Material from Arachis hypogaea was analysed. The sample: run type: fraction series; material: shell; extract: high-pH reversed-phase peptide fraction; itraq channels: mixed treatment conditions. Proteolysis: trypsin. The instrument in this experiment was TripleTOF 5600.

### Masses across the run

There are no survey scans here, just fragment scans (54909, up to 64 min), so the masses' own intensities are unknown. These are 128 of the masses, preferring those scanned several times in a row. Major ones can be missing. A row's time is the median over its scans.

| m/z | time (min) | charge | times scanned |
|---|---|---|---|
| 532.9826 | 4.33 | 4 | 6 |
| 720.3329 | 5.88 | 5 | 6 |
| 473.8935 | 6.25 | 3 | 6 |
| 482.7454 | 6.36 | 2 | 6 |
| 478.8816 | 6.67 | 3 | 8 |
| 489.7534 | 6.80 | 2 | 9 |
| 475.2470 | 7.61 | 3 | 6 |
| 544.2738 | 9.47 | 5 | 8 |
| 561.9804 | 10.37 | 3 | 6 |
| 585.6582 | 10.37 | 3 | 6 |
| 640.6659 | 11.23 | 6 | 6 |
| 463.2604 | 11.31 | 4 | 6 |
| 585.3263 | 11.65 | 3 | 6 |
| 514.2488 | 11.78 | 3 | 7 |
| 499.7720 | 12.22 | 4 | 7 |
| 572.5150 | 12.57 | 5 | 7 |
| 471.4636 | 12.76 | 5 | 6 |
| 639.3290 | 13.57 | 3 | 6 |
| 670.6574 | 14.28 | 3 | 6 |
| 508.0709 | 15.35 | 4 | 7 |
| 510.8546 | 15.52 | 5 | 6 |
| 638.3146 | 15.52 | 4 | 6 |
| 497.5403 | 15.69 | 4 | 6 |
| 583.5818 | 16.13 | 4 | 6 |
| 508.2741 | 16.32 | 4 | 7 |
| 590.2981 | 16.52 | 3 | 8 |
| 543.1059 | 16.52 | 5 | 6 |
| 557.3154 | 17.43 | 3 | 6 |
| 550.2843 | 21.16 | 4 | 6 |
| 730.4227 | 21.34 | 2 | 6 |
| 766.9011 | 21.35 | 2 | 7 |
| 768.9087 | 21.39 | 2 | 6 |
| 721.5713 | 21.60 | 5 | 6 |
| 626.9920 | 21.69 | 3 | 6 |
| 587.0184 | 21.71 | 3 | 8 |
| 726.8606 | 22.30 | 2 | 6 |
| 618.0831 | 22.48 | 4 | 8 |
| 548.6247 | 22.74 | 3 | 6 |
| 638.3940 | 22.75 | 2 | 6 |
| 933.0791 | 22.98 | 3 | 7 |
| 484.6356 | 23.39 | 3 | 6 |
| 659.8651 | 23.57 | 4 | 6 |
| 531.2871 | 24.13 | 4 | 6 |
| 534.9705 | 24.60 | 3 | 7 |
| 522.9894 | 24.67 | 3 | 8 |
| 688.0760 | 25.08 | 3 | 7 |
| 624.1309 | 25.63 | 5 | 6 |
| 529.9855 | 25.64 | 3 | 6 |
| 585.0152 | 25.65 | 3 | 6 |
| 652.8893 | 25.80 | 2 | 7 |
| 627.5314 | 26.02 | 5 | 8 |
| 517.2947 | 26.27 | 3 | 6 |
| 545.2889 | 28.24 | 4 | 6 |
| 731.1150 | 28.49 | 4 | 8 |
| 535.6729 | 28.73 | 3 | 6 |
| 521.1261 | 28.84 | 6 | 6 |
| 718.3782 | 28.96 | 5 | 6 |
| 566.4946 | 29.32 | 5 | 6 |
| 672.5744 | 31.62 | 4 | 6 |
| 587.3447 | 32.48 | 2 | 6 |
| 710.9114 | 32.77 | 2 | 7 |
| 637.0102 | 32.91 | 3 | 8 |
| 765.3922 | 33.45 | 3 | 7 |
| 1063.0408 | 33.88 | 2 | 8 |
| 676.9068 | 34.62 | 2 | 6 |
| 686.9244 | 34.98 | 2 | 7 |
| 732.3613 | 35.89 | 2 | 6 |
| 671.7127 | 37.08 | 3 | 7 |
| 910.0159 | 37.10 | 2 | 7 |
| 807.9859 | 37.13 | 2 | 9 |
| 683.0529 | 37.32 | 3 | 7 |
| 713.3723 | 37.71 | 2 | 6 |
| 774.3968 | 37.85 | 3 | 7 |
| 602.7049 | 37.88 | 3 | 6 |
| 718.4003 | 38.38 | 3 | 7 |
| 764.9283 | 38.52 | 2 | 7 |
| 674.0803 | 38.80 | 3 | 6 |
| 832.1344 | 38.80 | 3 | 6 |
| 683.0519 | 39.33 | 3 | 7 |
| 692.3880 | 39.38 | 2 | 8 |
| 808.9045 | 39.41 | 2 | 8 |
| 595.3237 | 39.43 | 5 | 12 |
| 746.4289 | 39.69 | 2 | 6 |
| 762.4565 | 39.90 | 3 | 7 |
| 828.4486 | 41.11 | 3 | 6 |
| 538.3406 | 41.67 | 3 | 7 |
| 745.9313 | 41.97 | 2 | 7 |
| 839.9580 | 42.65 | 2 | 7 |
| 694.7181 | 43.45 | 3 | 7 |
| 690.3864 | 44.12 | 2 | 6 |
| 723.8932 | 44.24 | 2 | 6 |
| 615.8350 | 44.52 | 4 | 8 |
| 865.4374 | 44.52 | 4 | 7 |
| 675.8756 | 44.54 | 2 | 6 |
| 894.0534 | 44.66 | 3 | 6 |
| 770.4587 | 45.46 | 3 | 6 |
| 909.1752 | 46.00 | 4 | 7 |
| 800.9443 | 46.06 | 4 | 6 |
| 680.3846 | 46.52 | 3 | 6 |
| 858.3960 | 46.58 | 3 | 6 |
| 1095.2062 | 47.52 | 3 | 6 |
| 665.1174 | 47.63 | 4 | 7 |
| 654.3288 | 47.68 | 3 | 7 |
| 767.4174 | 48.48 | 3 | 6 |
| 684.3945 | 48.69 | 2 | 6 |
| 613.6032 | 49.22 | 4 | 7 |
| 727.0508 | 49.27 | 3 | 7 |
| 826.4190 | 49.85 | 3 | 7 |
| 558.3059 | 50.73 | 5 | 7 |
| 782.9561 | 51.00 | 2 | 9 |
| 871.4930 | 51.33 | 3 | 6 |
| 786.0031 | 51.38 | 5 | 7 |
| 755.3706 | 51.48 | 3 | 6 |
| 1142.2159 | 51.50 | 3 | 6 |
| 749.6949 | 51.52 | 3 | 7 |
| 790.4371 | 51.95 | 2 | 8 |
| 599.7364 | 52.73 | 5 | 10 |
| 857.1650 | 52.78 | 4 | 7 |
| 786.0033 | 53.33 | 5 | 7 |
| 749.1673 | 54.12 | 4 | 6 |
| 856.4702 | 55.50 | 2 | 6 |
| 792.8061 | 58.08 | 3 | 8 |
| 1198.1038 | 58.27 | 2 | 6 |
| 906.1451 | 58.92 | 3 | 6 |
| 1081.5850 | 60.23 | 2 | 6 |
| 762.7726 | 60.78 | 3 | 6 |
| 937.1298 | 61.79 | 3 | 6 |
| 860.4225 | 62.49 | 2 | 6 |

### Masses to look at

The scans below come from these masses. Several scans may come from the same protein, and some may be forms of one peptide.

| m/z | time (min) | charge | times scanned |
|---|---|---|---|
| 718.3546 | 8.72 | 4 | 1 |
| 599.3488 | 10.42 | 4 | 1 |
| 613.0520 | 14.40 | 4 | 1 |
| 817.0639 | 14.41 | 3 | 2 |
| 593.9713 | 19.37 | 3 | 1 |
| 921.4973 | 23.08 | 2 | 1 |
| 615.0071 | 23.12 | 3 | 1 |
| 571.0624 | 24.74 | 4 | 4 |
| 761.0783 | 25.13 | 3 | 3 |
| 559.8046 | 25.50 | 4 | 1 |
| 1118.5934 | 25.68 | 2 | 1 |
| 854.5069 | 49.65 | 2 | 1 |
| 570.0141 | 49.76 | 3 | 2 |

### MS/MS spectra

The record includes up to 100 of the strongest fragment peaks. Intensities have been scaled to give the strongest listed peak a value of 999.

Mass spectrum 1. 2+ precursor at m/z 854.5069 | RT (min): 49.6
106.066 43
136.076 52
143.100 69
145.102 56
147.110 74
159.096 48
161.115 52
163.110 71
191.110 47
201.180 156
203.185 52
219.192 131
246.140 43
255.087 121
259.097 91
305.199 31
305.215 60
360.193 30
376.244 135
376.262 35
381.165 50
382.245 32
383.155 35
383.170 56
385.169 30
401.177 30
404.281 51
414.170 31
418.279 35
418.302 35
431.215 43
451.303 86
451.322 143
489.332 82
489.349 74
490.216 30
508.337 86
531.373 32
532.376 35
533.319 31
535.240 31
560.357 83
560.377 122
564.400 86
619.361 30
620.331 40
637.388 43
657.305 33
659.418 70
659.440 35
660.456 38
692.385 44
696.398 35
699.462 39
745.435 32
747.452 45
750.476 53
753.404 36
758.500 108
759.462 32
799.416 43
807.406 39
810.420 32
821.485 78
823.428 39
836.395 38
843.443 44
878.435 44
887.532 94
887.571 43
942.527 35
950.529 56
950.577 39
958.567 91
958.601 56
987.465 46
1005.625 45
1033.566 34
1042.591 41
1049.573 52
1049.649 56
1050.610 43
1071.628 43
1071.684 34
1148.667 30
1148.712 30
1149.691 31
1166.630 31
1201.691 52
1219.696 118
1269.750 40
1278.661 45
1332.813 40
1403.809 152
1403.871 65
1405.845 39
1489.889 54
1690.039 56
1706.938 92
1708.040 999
Peptide call: [+304.2054]-ALAVVEALEGK[+304.2054] [0.90]
From: E3 UFM1-protein ligase 1 homolog (Ahy_B03g068445, A0A445A9Q6)
Ions assigned: {"intact tag": 305.215, "b1": 376.244, "y1": 451.322, "b2": 489.332, "y2": 508.337, "a3": 532.376, "b3": 560.377, "y3-H2O": 619.361, "y3": 637.388, "b4": 659.440, "y4": 750.476, "b5": 758.500, "y6": 950.529, "b7": 958.601, "b8": 1071.684, "y8": 1148.667, "y9-H2O": 1201.691, "y9": 1219.696, "y10": 1332.813, "prec": 1708.040}

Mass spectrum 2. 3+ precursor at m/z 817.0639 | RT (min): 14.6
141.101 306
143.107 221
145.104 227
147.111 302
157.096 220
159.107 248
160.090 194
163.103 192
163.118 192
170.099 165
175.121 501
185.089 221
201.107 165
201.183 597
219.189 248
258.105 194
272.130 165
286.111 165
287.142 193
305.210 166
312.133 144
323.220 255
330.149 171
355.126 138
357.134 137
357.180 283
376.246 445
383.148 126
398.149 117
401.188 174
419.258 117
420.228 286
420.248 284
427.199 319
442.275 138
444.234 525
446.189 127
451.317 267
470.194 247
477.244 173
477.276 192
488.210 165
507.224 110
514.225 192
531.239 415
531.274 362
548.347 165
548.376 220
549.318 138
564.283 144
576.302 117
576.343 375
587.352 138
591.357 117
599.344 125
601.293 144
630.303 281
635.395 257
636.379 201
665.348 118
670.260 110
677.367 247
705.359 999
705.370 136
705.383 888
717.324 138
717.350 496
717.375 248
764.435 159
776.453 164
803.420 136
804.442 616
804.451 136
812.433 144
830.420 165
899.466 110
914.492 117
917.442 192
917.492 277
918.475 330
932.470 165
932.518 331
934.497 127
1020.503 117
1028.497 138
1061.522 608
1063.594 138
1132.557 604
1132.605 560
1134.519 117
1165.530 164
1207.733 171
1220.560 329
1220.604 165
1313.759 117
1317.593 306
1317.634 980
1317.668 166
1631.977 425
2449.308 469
Peptide call: [+304.2054]-N[+0.9840]GVEVQEAPSSESISVSPGDR [0.70] / other [0.30]
From: E3 UFM1-protein ligase 1 homolog (Ahy_B03g068445, A0A445A9Q6), if the peptide is right
Ions assigned: {"y1": 175.121, "y2-H2O": 272.130, "intact tag": 305.210, "b1": 420.248, "y4-NH3": 427.199, "y5-NH3": 514.225, "b4": 705.370, "y7": 717.350, "b5": 804.442, "y8-H2O": 812.433, "y8": 830.420, "y9-H2O": 899.466, "b6-H2O": 914.492, "b6": 932.518, "y10-H2O": 1028.497, "b7": 1061.522, "b8": 1132.557, "y12": 1220.560, "y13": 1317.634}

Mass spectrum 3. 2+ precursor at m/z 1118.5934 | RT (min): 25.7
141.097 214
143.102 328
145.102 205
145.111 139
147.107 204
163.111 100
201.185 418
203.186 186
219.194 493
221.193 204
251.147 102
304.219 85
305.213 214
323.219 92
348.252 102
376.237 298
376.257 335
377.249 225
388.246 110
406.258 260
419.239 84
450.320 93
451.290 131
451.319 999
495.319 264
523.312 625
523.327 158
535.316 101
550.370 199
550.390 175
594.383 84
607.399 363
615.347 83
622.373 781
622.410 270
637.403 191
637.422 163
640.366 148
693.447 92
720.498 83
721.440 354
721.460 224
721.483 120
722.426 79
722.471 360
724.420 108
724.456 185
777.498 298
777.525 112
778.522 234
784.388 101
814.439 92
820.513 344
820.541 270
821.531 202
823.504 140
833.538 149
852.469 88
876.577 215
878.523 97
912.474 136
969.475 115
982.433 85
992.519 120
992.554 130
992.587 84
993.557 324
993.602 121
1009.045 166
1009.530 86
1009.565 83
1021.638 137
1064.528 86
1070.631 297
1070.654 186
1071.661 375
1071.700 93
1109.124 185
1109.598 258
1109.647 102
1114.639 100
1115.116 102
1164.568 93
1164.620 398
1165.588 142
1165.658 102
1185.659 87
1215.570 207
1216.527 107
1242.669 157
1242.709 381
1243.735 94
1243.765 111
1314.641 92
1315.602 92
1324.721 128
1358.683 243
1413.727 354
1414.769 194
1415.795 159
Peptide call: [+304.2054]-TFSGSGAGMDVVVSSVK[+304.2054] [0.99]
From: 2-isopropylmalate synthase (Ahy_B09g099473, A0A444XTV0)
Ions assigned: {"intact tag": 305.213, "b1": 406.258, "y1": 451.319, "b2-H2O": 535.316, "y2": 550.390, "y3": 637.422, "b3": 640.366, "y4": 724.456, "y5": 823.504, "b7": 912.474, "y7": 1021.638, "prec-H2O++": 1109.598, "b10": 1215.570, "b11": 1314.641, "y10": 1324.721}

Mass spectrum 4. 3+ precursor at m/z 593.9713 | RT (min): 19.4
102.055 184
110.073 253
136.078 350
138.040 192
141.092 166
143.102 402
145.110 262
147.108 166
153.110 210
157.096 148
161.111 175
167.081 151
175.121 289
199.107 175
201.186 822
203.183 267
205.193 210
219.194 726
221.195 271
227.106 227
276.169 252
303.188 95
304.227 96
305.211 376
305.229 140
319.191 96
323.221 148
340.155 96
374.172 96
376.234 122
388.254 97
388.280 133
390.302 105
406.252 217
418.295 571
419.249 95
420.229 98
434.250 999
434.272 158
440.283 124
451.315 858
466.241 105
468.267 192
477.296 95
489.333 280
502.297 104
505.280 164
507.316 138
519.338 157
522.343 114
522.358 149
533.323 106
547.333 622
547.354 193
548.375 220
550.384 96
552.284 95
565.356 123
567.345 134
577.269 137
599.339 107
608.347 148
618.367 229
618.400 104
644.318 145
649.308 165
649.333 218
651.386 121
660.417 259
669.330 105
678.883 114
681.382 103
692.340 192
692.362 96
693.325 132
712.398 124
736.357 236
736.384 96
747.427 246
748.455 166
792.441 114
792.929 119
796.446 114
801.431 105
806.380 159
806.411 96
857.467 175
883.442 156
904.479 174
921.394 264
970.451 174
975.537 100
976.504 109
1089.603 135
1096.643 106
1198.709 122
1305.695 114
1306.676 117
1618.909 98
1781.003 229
Peptide call: [+304.2054]-TTTTTSFSPFETR [0.90]
From: Heme-binding-like protein (Ahy_A06g028207, A0A445CQI3)
Ions assigned: {"imm E": 102.055, "y1": 175.121, "y2": 276.169, "b1": 406.252, "b2": 507.316, "y4": 552.284, "b3": 608.347, "y5": 649.333, "y6": 736.357, "b5-H2O": 792.441, "y7": 883.442, "y8": 970.451}

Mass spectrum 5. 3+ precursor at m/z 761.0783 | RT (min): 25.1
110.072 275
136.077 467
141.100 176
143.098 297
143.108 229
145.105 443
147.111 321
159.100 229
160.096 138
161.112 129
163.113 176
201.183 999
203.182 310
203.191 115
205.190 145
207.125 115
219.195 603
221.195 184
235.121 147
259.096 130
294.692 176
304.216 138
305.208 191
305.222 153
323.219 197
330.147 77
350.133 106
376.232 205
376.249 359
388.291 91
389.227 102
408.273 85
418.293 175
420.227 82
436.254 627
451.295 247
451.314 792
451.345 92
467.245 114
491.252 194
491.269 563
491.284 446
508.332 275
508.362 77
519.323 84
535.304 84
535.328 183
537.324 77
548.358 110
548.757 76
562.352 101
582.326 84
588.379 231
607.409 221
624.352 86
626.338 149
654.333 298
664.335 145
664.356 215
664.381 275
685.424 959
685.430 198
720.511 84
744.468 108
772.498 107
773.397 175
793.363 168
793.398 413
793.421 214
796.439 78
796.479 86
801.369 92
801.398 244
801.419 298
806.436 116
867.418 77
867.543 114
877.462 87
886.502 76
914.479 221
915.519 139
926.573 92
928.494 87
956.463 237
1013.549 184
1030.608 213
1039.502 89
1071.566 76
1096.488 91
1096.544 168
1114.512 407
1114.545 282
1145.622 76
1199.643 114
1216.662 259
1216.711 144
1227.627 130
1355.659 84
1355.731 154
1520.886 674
Peptide call: [+304.2054]-MVEEYTGLQIQPHK[+304.2054] [0.65] / [+304.2054]-MVEEYTGLQLQPHK[+304.2054] [0.35]
I/L variants: identical fragment masses.
From: 2-isopropylmalate synthase (Ahy_B09g099473, A0A444XTV0)
Ions assigned for the first candidate: {"imm H": 110.072, "imm Y": 136.077, "y2++": 294.692, "b1": 436.254, "y1": 451.314, "b2": 535.328, "y2": 588.379, "b3": 664.356, "y3": 685.430, "b4": 793.398, "y5": 926.573, "b5": 956.463, "b6-H2O": 1039.502, "b7-H2O": 1096.544, "b7": 1114.545, "b8": 1227.627, "b9": 1355.659}

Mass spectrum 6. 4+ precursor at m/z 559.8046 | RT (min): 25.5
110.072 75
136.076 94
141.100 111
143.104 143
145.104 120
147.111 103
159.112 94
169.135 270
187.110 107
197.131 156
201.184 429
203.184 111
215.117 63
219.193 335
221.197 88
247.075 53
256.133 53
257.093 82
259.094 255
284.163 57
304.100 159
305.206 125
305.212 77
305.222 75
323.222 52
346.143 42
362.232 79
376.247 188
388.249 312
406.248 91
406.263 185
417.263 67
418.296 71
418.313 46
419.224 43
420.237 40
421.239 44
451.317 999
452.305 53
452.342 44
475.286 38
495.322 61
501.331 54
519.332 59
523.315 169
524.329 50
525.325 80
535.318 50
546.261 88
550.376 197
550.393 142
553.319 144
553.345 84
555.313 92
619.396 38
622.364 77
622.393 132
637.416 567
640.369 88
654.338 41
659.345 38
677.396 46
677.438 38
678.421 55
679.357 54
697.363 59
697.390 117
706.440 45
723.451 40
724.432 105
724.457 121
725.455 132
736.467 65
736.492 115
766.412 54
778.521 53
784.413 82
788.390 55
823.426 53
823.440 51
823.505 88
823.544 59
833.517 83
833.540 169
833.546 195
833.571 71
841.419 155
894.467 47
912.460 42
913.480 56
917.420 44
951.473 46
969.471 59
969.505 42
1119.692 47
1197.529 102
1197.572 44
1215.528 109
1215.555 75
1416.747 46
The same neutral mass as scan 3, at another charge and at about the same time. Shared peaks include scan 3's b3, b7, b10, y1, y2, y3, y4 and y5.
Peptide call: [+304.2054]-TFSGSGAGMDVVVSSVK[+304.2054] [0.99]
From: 2-isopropylmalate synthase (Ahy_B09g099473, A0A444XTV0)
Ions assigned: {"intact tag": 305.212, "internal MDV": 346.143, "b1": 406.263, "y1": 451.317, "a2": 525.325, "b2-H2O": 535.318, "y2": 550.393, "b2": 553.319, "prec-H2O++++": 555.313, "y3-H2O": 619.396, "y3": 637.416, "b3": 640.369, "b4": 697.390, "y4-H2O": 706.440, "y4": 724.457, "b5-H2O": 766.412, "b5": 784.413, "b6-H2O": 823.426, "y5": 823.505, "b6": 841.419, "b7-H2O": 894.467, "b7": 912.460, "b8-H2O": 951.473, "b8": 969.505, "b10-H2O": 1197.572, "b10": 1215.555}

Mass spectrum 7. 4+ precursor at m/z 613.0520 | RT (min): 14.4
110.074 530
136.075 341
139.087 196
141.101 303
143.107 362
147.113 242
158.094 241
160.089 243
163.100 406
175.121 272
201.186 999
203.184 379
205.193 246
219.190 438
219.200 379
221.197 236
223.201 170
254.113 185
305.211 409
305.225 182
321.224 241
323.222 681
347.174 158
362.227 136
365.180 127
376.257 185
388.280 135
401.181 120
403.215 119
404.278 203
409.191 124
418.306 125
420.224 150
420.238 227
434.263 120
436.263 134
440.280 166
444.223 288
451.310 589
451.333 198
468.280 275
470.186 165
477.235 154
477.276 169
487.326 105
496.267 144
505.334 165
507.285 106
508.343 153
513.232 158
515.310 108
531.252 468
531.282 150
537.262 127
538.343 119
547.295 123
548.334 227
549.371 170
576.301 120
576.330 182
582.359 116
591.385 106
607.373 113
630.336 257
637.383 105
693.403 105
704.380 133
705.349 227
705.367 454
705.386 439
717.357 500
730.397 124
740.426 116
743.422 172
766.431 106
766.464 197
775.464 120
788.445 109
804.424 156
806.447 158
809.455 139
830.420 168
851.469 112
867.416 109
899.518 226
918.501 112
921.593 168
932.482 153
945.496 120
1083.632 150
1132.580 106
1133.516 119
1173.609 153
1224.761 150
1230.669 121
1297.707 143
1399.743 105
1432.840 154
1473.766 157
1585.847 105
Peptide call: [+304.2054]-N[+0.9840]GVEVQEAPSSESISVSPGDR [0.99]
From: E3 UFM1-protein ligase 1 homolog (Ahy_B03g068445, A0A445A9Q6)
Ions assigned: {"y1-NH3": 158.094, "y1": 175.121, "intact tag": 305.211, "y3": 347.174, "b1": 420.238, "y4": 444.223, "y5-H2O": 513.232, "y5": 531.252, "a3": 548.334, "b3": 576.330, "b4": 705.367, "y7": 717.357, "b6": 932.482, "b8": 1132.580}

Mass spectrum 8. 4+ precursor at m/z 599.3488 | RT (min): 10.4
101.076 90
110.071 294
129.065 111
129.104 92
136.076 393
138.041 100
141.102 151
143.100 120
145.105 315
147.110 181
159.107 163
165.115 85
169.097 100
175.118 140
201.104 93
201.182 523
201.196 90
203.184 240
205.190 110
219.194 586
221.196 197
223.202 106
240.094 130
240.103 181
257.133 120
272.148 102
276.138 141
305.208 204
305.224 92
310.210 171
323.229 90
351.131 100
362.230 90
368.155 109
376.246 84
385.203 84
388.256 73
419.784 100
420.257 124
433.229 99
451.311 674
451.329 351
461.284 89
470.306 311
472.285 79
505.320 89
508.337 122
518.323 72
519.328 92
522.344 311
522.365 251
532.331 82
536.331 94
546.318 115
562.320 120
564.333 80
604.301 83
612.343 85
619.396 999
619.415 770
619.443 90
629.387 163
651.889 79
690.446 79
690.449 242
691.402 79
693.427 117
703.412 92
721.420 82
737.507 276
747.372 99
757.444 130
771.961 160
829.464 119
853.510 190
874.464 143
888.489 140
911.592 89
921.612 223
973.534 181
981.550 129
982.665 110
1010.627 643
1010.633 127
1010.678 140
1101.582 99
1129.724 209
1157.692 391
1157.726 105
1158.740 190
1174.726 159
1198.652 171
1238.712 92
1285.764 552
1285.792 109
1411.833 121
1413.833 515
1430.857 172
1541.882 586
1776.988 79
Peptide call: [+304.2054]-K[+304.2054]TTAFQQQYAPAK[+304.2054] [0.99]
From: RRM domain-containing protein (Ahy_A03g016695, A0A445E492)
Ions assigned: {"imm Y": 136.076, "y3++": 310.210, "b2++": 419.784, "y1": 451.311, "b3++": 470.306, "y2-NH3": 505.320, "y2": 522.365, "y3": 619.415, "y4": 690.446, "b1": 737.507, "y5": 853.510, "b10++": 888.489, "b3-H2O": 921.612, "y6": 981.550, "b4": 1010.633, "a5": 1129.724, "b5": 1157.726, "b6": 1285.764, "b7": 1413.833, "b8": 1541.882}

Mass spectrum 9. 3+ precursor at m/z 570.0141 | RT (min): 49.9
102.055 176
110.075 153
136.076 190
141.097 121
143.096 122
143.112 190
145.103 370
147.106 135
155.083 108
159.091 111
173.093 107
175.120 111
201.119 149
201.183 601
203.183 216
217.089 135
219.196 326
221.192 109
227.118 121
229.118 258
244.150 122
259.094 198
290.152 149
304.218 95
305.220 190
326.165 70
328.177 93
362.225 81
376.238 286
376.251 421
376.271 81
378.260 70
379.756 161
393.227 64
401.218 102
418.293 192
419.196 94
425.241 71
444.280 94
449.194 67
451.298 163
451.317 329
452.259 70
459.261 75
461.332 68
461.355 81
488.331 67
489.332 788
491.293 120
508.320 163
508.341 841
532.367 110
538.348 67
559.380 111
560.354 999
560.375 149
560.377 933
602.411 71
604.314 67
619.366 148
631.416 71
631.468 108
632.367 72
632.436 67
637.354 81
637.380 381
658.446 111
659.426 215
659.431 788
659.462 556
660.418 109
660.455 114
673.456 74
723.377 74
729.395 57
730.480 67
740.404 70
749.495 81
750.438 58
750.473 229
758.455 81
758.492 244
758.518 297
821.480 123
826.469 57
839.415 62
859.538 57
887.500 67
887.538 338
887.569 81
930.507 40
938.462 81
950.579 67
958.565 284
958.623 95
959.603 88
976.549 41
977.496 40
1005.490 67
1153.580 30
The same neutral mass as scan 1, in a different charge state and at about the same time. Recurring here: that scan's b1, b2, b3, b4, y1, y2, y3 and y4.
Peptide call: [+304.2054]-ALAVVEALEGK[+304.2054] [0.99]
From: E3 UFM1-protein ligase 1 homolog (Ahy_B03g068445, A0A445A9Q6)
Ions assigned: {"imm E": 102.055, "b1": 376.251, "y1": 451.317, "a2": 461.332, "b2": 489.332, "y2": 508.341, "a3": 532.367, "b3": 560.375, "y3-H2O": 619.366, "y3": 637.380, "b4": 659.431, "y4": 750.473, "b5": 758.518, "b6": 887.538}

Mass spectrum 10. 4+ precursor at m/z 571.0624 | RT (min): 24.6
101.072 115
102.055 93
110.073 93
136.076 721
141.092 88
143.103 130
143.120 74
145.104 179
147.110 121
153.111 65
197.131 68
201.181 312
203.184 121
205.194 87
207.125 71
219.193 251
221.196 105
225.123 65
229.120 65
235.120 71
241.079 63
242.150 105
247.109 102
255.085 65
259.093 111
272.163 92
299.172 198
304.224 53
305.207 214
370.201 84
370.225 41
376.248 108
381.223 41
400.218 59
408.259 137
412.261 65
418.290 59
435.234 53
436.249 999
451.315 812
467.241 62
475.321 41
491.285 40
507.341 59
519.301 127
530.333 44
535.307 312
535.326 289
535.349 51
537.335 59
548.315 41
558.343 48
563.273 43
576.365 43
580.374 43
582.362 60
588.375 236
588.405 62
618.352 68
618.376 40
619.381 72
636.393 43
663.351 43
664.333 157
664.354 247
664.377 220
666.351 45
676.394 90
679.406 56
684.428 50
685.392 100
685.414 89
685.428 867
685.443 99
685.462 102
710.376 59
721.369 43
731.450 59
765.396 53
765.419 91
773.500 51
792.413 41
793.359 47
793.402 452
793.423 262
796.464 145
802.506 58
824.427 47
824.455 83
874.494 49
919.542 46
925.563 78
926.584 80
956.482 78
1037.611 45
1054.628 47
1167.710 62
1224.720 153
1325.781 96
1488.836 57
Peptide call: [+304.2054]-MVEEYTGLQIQPHK[+304.2054] [0.65] / [+304.2054]-MVEEYTGLQLQPHK[+304.2054] [0.35]
I/L variants: identical fragment masses.
From: 2-isopropylmalate synthase (Ahy_B09g099473, A0A444XTV0)
Ions assigned for the first candidate: {"imm Q": 101.072, "imm E": 102.055, "imm H": 110.073, "imm Y": 136.076, "internal PH-CO": 207.125, "internal PH": 235.120, "internal EE-H2O": 241.079, "internal LQ": 242.150, "internal EE": 259.093, "internal GLQ": 299.172, "internal TGLQ": 400.218, "a1": 408.259, "b1": 436.249, "y1": 451.315, "y6-NH3++": 519.301, "b2": 535.326, "y2": 588.375, "b3": 664.354, "y3": 685.428, "b4": 793.402, "y4-NH3": 796.464, "y5": 926.584, "b5": 956.482, "y6-NH3": 1037.611, "y6": 1054.628, "y7": 1167.710, "y8": 1224.720, "y9": 1325.781, "y10": 1488.836}

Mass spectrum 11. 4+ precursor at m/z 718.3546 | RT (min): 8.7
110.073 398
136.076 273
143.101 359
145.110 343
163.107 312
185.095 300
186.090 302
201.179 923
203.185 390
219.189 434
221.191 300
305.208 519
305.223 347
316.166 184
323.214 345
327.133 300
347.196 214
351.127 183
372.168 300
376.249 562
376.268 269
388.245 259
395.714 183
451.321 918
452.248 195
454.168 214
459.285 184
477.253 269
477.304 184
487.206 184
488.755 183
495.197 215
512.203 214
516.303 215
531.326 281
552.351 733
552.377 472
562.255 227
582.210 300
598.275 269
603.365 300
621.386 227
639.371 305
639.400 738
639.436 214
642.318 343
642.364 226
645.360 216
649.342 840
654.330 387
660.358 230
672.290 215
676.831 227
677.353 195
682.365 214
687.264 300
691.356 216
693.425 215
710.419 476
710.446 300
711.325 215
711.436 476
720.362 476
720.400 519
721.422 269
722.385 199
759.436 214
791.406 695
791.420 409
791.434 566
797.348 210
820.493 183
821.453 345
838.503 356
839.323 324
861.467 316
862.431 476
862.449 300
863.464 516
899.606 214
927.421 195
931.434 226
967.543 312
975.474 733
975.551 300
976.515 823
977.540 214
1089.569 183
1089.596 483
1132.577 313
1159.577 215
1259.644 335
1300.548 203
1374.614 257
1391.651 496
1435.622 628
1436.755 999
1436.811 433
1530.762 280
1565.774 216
Peptide call: [+304.2054]-ATGN[+0.9840]AAANLSESGPDNQEQASTK[+304.2054] [0.95]
From: E3 UFM1-protein ligase 1 homolog (Ahy_B03g068445, A0A445A9Q6)
Ions assigned: {"internal PDN": 327.133, "b1": 376.249, "y1": 451.321, "b2-H2O": 459.285, "b2": 477.304, "b3-H2O": 516.303, "y2": 552.377, "y3-H2O": 621.386, "y3": 639.400, "b4": 649.342, "y9-NH3++": 654.330, "y4-NH3": 693.425, "y4": 710.446, "b5": 720.400, "b6": 791.420, "y5-H2O": 820.493, "y5-NH3": 821.453, "y5": 838.503, "b7": 862.449, "y6": 967.543, "b8": 976.515, "b9": 1089.596, "b10-NH3": 1159.577, "y12": 1565.774}

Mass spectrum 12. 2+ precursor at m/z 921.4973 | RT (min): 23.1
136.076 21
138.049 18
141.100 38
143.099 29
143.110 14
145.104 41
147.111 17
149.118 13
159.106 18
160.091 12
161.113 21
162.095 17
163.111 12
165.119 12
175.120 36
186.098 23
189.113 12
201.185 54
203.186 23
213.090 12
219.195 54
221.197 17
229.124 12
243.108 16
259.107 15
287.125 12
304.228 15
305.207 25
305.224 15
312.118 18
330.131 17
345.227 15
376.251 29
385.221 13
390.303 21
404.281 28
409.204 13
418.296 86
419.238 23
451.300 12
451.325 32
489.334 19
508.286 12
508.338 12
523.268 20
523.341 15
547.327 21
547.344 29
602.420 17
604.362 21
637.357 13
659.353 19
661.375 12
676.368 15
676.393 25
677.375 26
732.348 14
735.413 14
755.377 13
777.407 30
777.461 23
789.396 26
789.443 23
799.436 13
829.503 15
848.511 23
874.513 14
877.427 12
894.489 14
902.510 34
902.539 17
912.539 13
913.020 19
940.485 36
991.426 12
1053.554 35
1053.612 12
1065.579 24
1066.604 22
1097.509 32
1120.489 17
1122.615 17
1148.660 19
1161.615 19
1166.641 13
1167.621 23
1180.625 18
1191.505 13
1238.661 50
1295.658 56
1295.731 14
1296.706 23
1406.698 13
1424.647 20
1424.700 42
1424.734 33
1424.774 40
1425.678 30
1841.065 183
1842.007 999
Peptide call: [+304.2054]-LEGGQLYTPAYVAR [0.99]
From: E3 UFM1-protein ligase 1 homolog (Ahy_B03g068445, A0A445A9Q6)
Ions assigned: {"imm Y": 136.076, "y1": 175.120, "y3": 345.227, "a1": 390.303, "b1": 418.296, "y4": 508.286, "b2": 547.344, "b3": 604.362, "y6-NH3": 659.353, "b4": 661.375, "y6": 676.368, "b5": 789.443, "b6": 902.539, "y8": 940.485, "y9": 1053.554, "b7": 1065.579, "b8": 1166.641, "y11": 1238.661, "y12": 1295.658, "y13-H2O": 1406.698, "y13": 1424.700, "prec": 1842.007}

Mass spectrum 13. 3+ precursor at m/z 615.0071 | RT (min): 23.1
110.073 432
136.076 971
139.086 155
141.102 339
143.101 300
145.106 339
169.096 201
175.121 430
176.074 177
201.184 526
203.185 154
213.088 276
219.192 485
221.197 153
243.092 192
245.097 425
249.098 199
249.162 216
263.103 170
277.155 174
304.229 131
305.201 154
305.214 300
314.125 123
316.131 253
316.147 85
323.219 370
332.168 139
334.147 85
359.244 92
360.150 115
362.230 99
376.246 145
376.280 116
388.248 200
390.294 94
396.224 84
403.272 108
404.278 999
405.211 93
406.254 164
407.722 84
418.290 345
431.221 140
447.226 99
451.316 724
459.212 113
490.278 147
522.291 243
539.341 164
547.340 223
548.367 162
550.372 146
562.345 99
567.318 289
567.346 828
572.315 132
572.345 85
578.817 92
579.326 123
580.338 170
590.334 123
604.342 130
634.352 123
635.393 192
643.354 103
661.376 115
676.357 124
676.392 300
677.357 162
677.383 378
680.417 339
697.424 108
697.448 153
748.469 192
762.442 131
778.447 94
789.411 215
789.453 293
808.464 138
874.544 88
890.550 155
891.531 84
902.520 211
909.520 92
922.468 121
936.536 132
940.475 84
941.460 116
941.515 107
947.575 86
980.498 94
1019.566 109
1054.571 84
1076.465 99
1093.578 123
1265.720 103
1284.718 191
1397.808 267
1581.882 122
Peptide call: [+304.2054]-LEGGQLYTPAYVAR at M+1 [0.35] / other [0.65]
From: E3 UFM1-protein ligase 1 homolog (Ahy_B03g068445, A0A445A9Q6), if the peptide is right
Ions assigned: {"imm Y": 136.076, "y1": 175.121, "intact tag": 305.214, "b1": 418.290, "y4-H2O": 490.278, "b2": 547.340, "y5": 579.326, "b4": 661.376, "b5": 789.453, "b6": 902.520, "y8-H2O": 922.468, "y8": 940.475}

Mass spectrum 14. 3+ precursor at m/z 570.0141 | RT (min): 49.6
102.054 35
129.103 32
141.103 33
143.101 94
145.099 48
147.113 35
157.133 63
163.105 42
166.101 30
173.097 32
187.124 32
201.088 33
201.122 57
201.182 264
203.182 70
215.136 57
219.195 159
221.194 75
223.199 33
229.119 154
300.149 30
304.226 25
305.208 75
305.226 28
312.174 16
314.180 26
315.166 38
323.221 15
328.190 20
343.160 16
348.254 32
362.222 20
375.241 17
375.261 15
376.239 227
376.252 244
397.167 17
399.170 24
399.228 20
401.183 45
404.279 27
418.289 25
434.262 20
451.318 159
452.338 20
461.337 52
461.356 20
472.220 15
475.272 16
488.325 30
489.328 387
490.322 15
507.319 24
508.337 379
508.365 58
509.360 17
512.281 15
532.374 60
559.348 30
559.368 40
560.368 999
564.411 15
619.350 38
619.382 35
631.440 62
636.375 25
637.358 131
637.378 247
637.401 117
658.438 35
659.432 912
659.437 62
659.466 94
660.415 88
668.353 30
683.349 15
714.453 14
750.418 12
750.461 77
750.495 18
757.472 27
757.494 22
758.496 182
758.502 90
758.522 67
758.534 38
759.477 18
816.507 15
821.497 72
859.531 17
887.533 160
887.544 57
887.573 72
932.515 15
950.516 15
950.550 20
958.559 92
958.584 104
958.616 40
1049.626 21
The same precursor as scan 9 and at about the same time. The peaks in common include that scan's b3, b4, b5, b6, y1, y2, y3 and y4.
Peptide call: [+304.2054]-ALAVVEALEGK[+304.2054] [0.99]
From: E3 UFM1-protein ligase 1 homolog (Ahy_B03g068445, A0A445A9Q6)
Ions assigned: {"imm E": 102.054, "a1": 348.254, "b1": 376.252, "y1": 451.318, "a2": 461.337, "b2": 489.328, "y2": 508.337, "a3": 532.374, "b3": 560.368, "a4": 631.440, "y3": 637.378, "b4": 659.437, "y4": 750.461, "b5": 758.502, "y5": 821.497, "b6": 887.544, "y6": 950.550, "b7": 958.584}

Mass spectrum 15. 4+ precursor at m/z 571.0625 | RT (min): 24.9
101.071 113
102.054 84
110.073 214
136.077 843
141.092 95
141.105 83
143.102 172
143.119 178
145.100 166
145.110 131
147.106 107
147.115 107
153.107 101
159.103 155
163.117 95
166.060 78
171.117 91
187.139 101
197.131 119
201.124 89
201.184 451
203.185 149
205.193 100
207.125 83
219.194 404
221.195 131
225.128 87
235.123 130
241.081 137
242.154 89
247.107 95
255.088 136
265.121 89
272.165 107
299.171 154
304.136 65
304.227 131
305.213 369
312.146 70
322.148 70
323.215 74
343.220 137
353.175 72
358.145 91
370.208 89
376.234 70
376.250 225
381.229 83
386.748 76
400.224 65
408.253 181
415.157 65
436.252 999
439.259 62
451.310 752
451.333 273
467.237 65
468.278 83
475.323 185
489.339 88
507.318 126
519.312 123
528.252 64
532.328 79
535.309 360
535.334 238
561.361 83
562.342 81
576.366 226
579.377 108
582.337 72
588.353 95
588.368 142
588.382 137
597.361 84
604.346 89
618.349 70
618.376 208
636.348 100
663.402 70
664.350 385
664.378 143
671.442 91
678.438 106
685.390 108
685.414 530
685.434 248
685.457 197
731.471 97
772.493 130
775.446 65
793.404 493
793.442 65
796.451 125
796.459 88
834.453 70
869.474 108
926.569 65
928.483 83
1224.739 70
Peptide call: [+304.2054]-MVEEYTGLQIQPHK[+304.2054] [0.65] / [+304.2054]-MVEEYTGLQLQPHK[+304.2054] [0.35]
I/L variants: identical fragment masses.
From: 2-isopropylmalate synthase (Ahy_B09g099473, A0A444XTV0)
Ions assigned for the first candidate: {"imm Q": 101.071, "imm E": 102.054, "imm H": 110.073, "imm Y": 136.077, "internal GLQ": 299.171, "intact tag": 305.213, "y3++": 343.220, "internal QIQ": 370.208, "a1": 408.253, "b1": 436.252, "y1": 451.310, "a2": 507.318, "y6-NH3++": 519.312, "y2": 588.382, "y9++": 663.402, "y3": 685.434, "b4": 793.404, "y4-NH3": 796.459, "y5": 926.569, "y8": 1224.739}

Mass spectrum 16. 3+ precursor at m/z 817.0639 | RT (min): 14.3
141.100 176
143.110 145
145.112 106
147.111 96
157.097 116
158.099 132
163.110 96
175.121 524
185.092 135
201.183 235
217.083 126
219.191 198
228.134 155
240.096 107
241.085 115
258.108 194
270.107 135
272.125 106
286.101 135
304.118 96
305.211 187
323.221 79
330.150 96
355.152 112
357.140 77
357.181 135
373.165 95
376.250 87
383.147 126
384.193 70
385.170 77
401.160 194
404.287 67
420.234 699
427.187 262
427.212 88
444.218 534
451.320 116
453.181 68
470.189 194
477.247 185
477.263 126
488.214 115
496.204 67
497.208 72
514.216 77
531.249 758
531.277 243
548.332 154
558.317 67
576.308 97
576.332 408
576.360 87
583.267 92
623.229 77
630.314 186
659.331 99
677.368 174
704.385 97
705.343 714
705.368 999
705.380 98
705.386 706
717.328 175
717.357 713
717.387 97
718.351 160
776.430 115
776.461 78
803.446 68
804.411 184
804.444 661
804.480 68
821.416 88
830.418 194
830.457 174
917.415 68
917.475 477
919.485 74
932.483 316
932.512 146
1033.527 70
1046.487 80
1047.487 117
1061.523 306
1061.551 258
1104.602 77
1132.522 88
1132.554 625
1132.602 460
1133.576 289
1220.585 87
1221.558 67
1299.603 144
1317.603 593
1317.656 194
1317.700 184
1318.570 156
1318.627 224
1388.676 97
Same neutral mass as scan 7, at another charge and at about the same time. Recurring here: that scan's b1, b3, b4, y1, y4, y5 and y7.
Peptide call: [+304.2054]-N[+0.9840]GVEVQEAPSSESISVSPGDR [0.99]
From: E3 UFM1-protein ligase 1 homolog (Ahy_B03g068445, A0A445A9Q6)
Ions assigned: {"internal GV": 157.097, "y1": 175.121, "internal PS": 185.092, "internal SE": 217.083, "internal VQ": 228.134, "internal QE": 258.108, "internal PGD": 270.107, "internal PSS": 272.125, "internal SSE": 304.118, "internal SPGD": 357.140, "internal EVQ": 357.181, "internal EAPS": 385.170, "b1": 420.234, "y4-NH3": 427.187, "y4": 444.218, "b2": 477.263, "y5-NH3": 514.216, "y5": 531.249, "a3": 548.332, "b3-H2O": 558.317, "b3": 576.332, "y6": 630.314, "y13++": 659.331, "b4": 705.368, "y7": 717.357, "b5": 804.444, "y9": 917.475, "b6": 932.512, "b7": 1061.551, "y12": 1220.585, "y13-H2O": 1299.603, "y13": 1317.603, "y14": 1388.676}

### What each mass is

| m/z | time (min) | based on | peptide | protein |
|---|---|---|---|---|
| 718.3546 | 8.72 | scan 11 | [+304.2054]-ATGN[+0.9840]AAANLSESGPDNQEQASTK[+304.2054] | E3 UFM1-protein ligase 1 homolog (A0A445A9Q6) |
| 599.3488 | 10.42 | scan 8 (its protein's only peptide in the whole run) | [+304.2054]-K[+304.2054]TTAFQQQYAPAK[+304.2054] | RRM domain-containing protein (A0A445E492) (rests on one peptide) |
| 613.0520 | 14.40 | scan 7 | [+304.2054]-N[+0.9840]GVEVQEAPSSESISVSPGDR | E3 UFM1-protein ligase 1 homolog (A0A445A9Q6) |
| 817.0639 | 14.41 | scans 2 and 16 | [+304.2054]-N[+0.9840]GVEVQEAPSSESISVSPGDR | E3 UFM1-protein ligase 1 homolog (A0A445A9Q6) |
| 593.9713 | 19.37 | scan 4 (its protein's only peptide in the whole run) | [+304.2054]-TTTTTSFSPFETR | Heme-binding-like protein (A0A445CQI3) (rests on one peptide) |
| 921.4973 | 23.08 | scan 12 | [+304.2054]-LEGGQLYTPAYVAR | E3 UFM1-protein ligase 1 homolog (A0A445A9Q6) |
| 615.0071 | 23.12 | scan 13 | [+304.2054]-LEGGQLYTPAYVAR at M+1 (only a guess) | E3 UFM1-protein ligase 1 homolog (A0A445A9Q6), if the peptide is right |
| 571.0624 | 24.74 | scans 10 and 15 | [+304.2054]-MVEEYTGLQIQPHK[+304.2054] (I or L uncertain) | 2-isopropylmalate synthase (A0A444XTV0) |
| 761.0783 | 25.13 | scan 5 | [+304.2054]-MVEEYTGLQIQPHK[+304.2054] (I or L uncertain) | 2-isopropylmalate synthase (A0A444XTV0) |
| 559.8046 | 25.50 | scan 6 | [+304.2054]-TFSGSGAGMDVVVSSVK[+304.2054] | 2-isopropylmalate synthase (A0A444XTV0) |
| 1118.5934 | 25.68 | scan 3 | [+304.2054]-TFSGSGAGMDVVVSSVK[+304.2054] | 2-isopropylmalate synthase (A0A444XTV0) |
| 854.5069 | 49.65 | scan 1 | [+304.2054]-ALAVVEALEGK[+304.2054] | E3 UFM1-protein ligase 1 homolog (A0A445A9Q6) |
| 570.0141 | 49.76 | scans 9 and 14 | [+304.2054]-ALAVVEALEGK[+304.2054] | E3 UFM1-protein ligase 1 homolog (A0A445A9Q6) |

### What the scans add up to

- Scans 1, 7, 9, 11, 12, 14 and 16: 4 peptides of E3 UFM1-protein ligase 1 homolog (Ahy_B03g068445, A0A445A9Q6). These scans cover residues 167-180, 465-487, 648-668 and 683-693 of its 856 residues. Scans 2 and 13 may belong here too.
- Scans 3, 5, 6, 10 and 15: 2 peptides of 2-isopropylmalate synthase (Ahy_B09g099473, A0A444XTV0). These scans cover residues 356-369 and 592-608 of its 710 residues.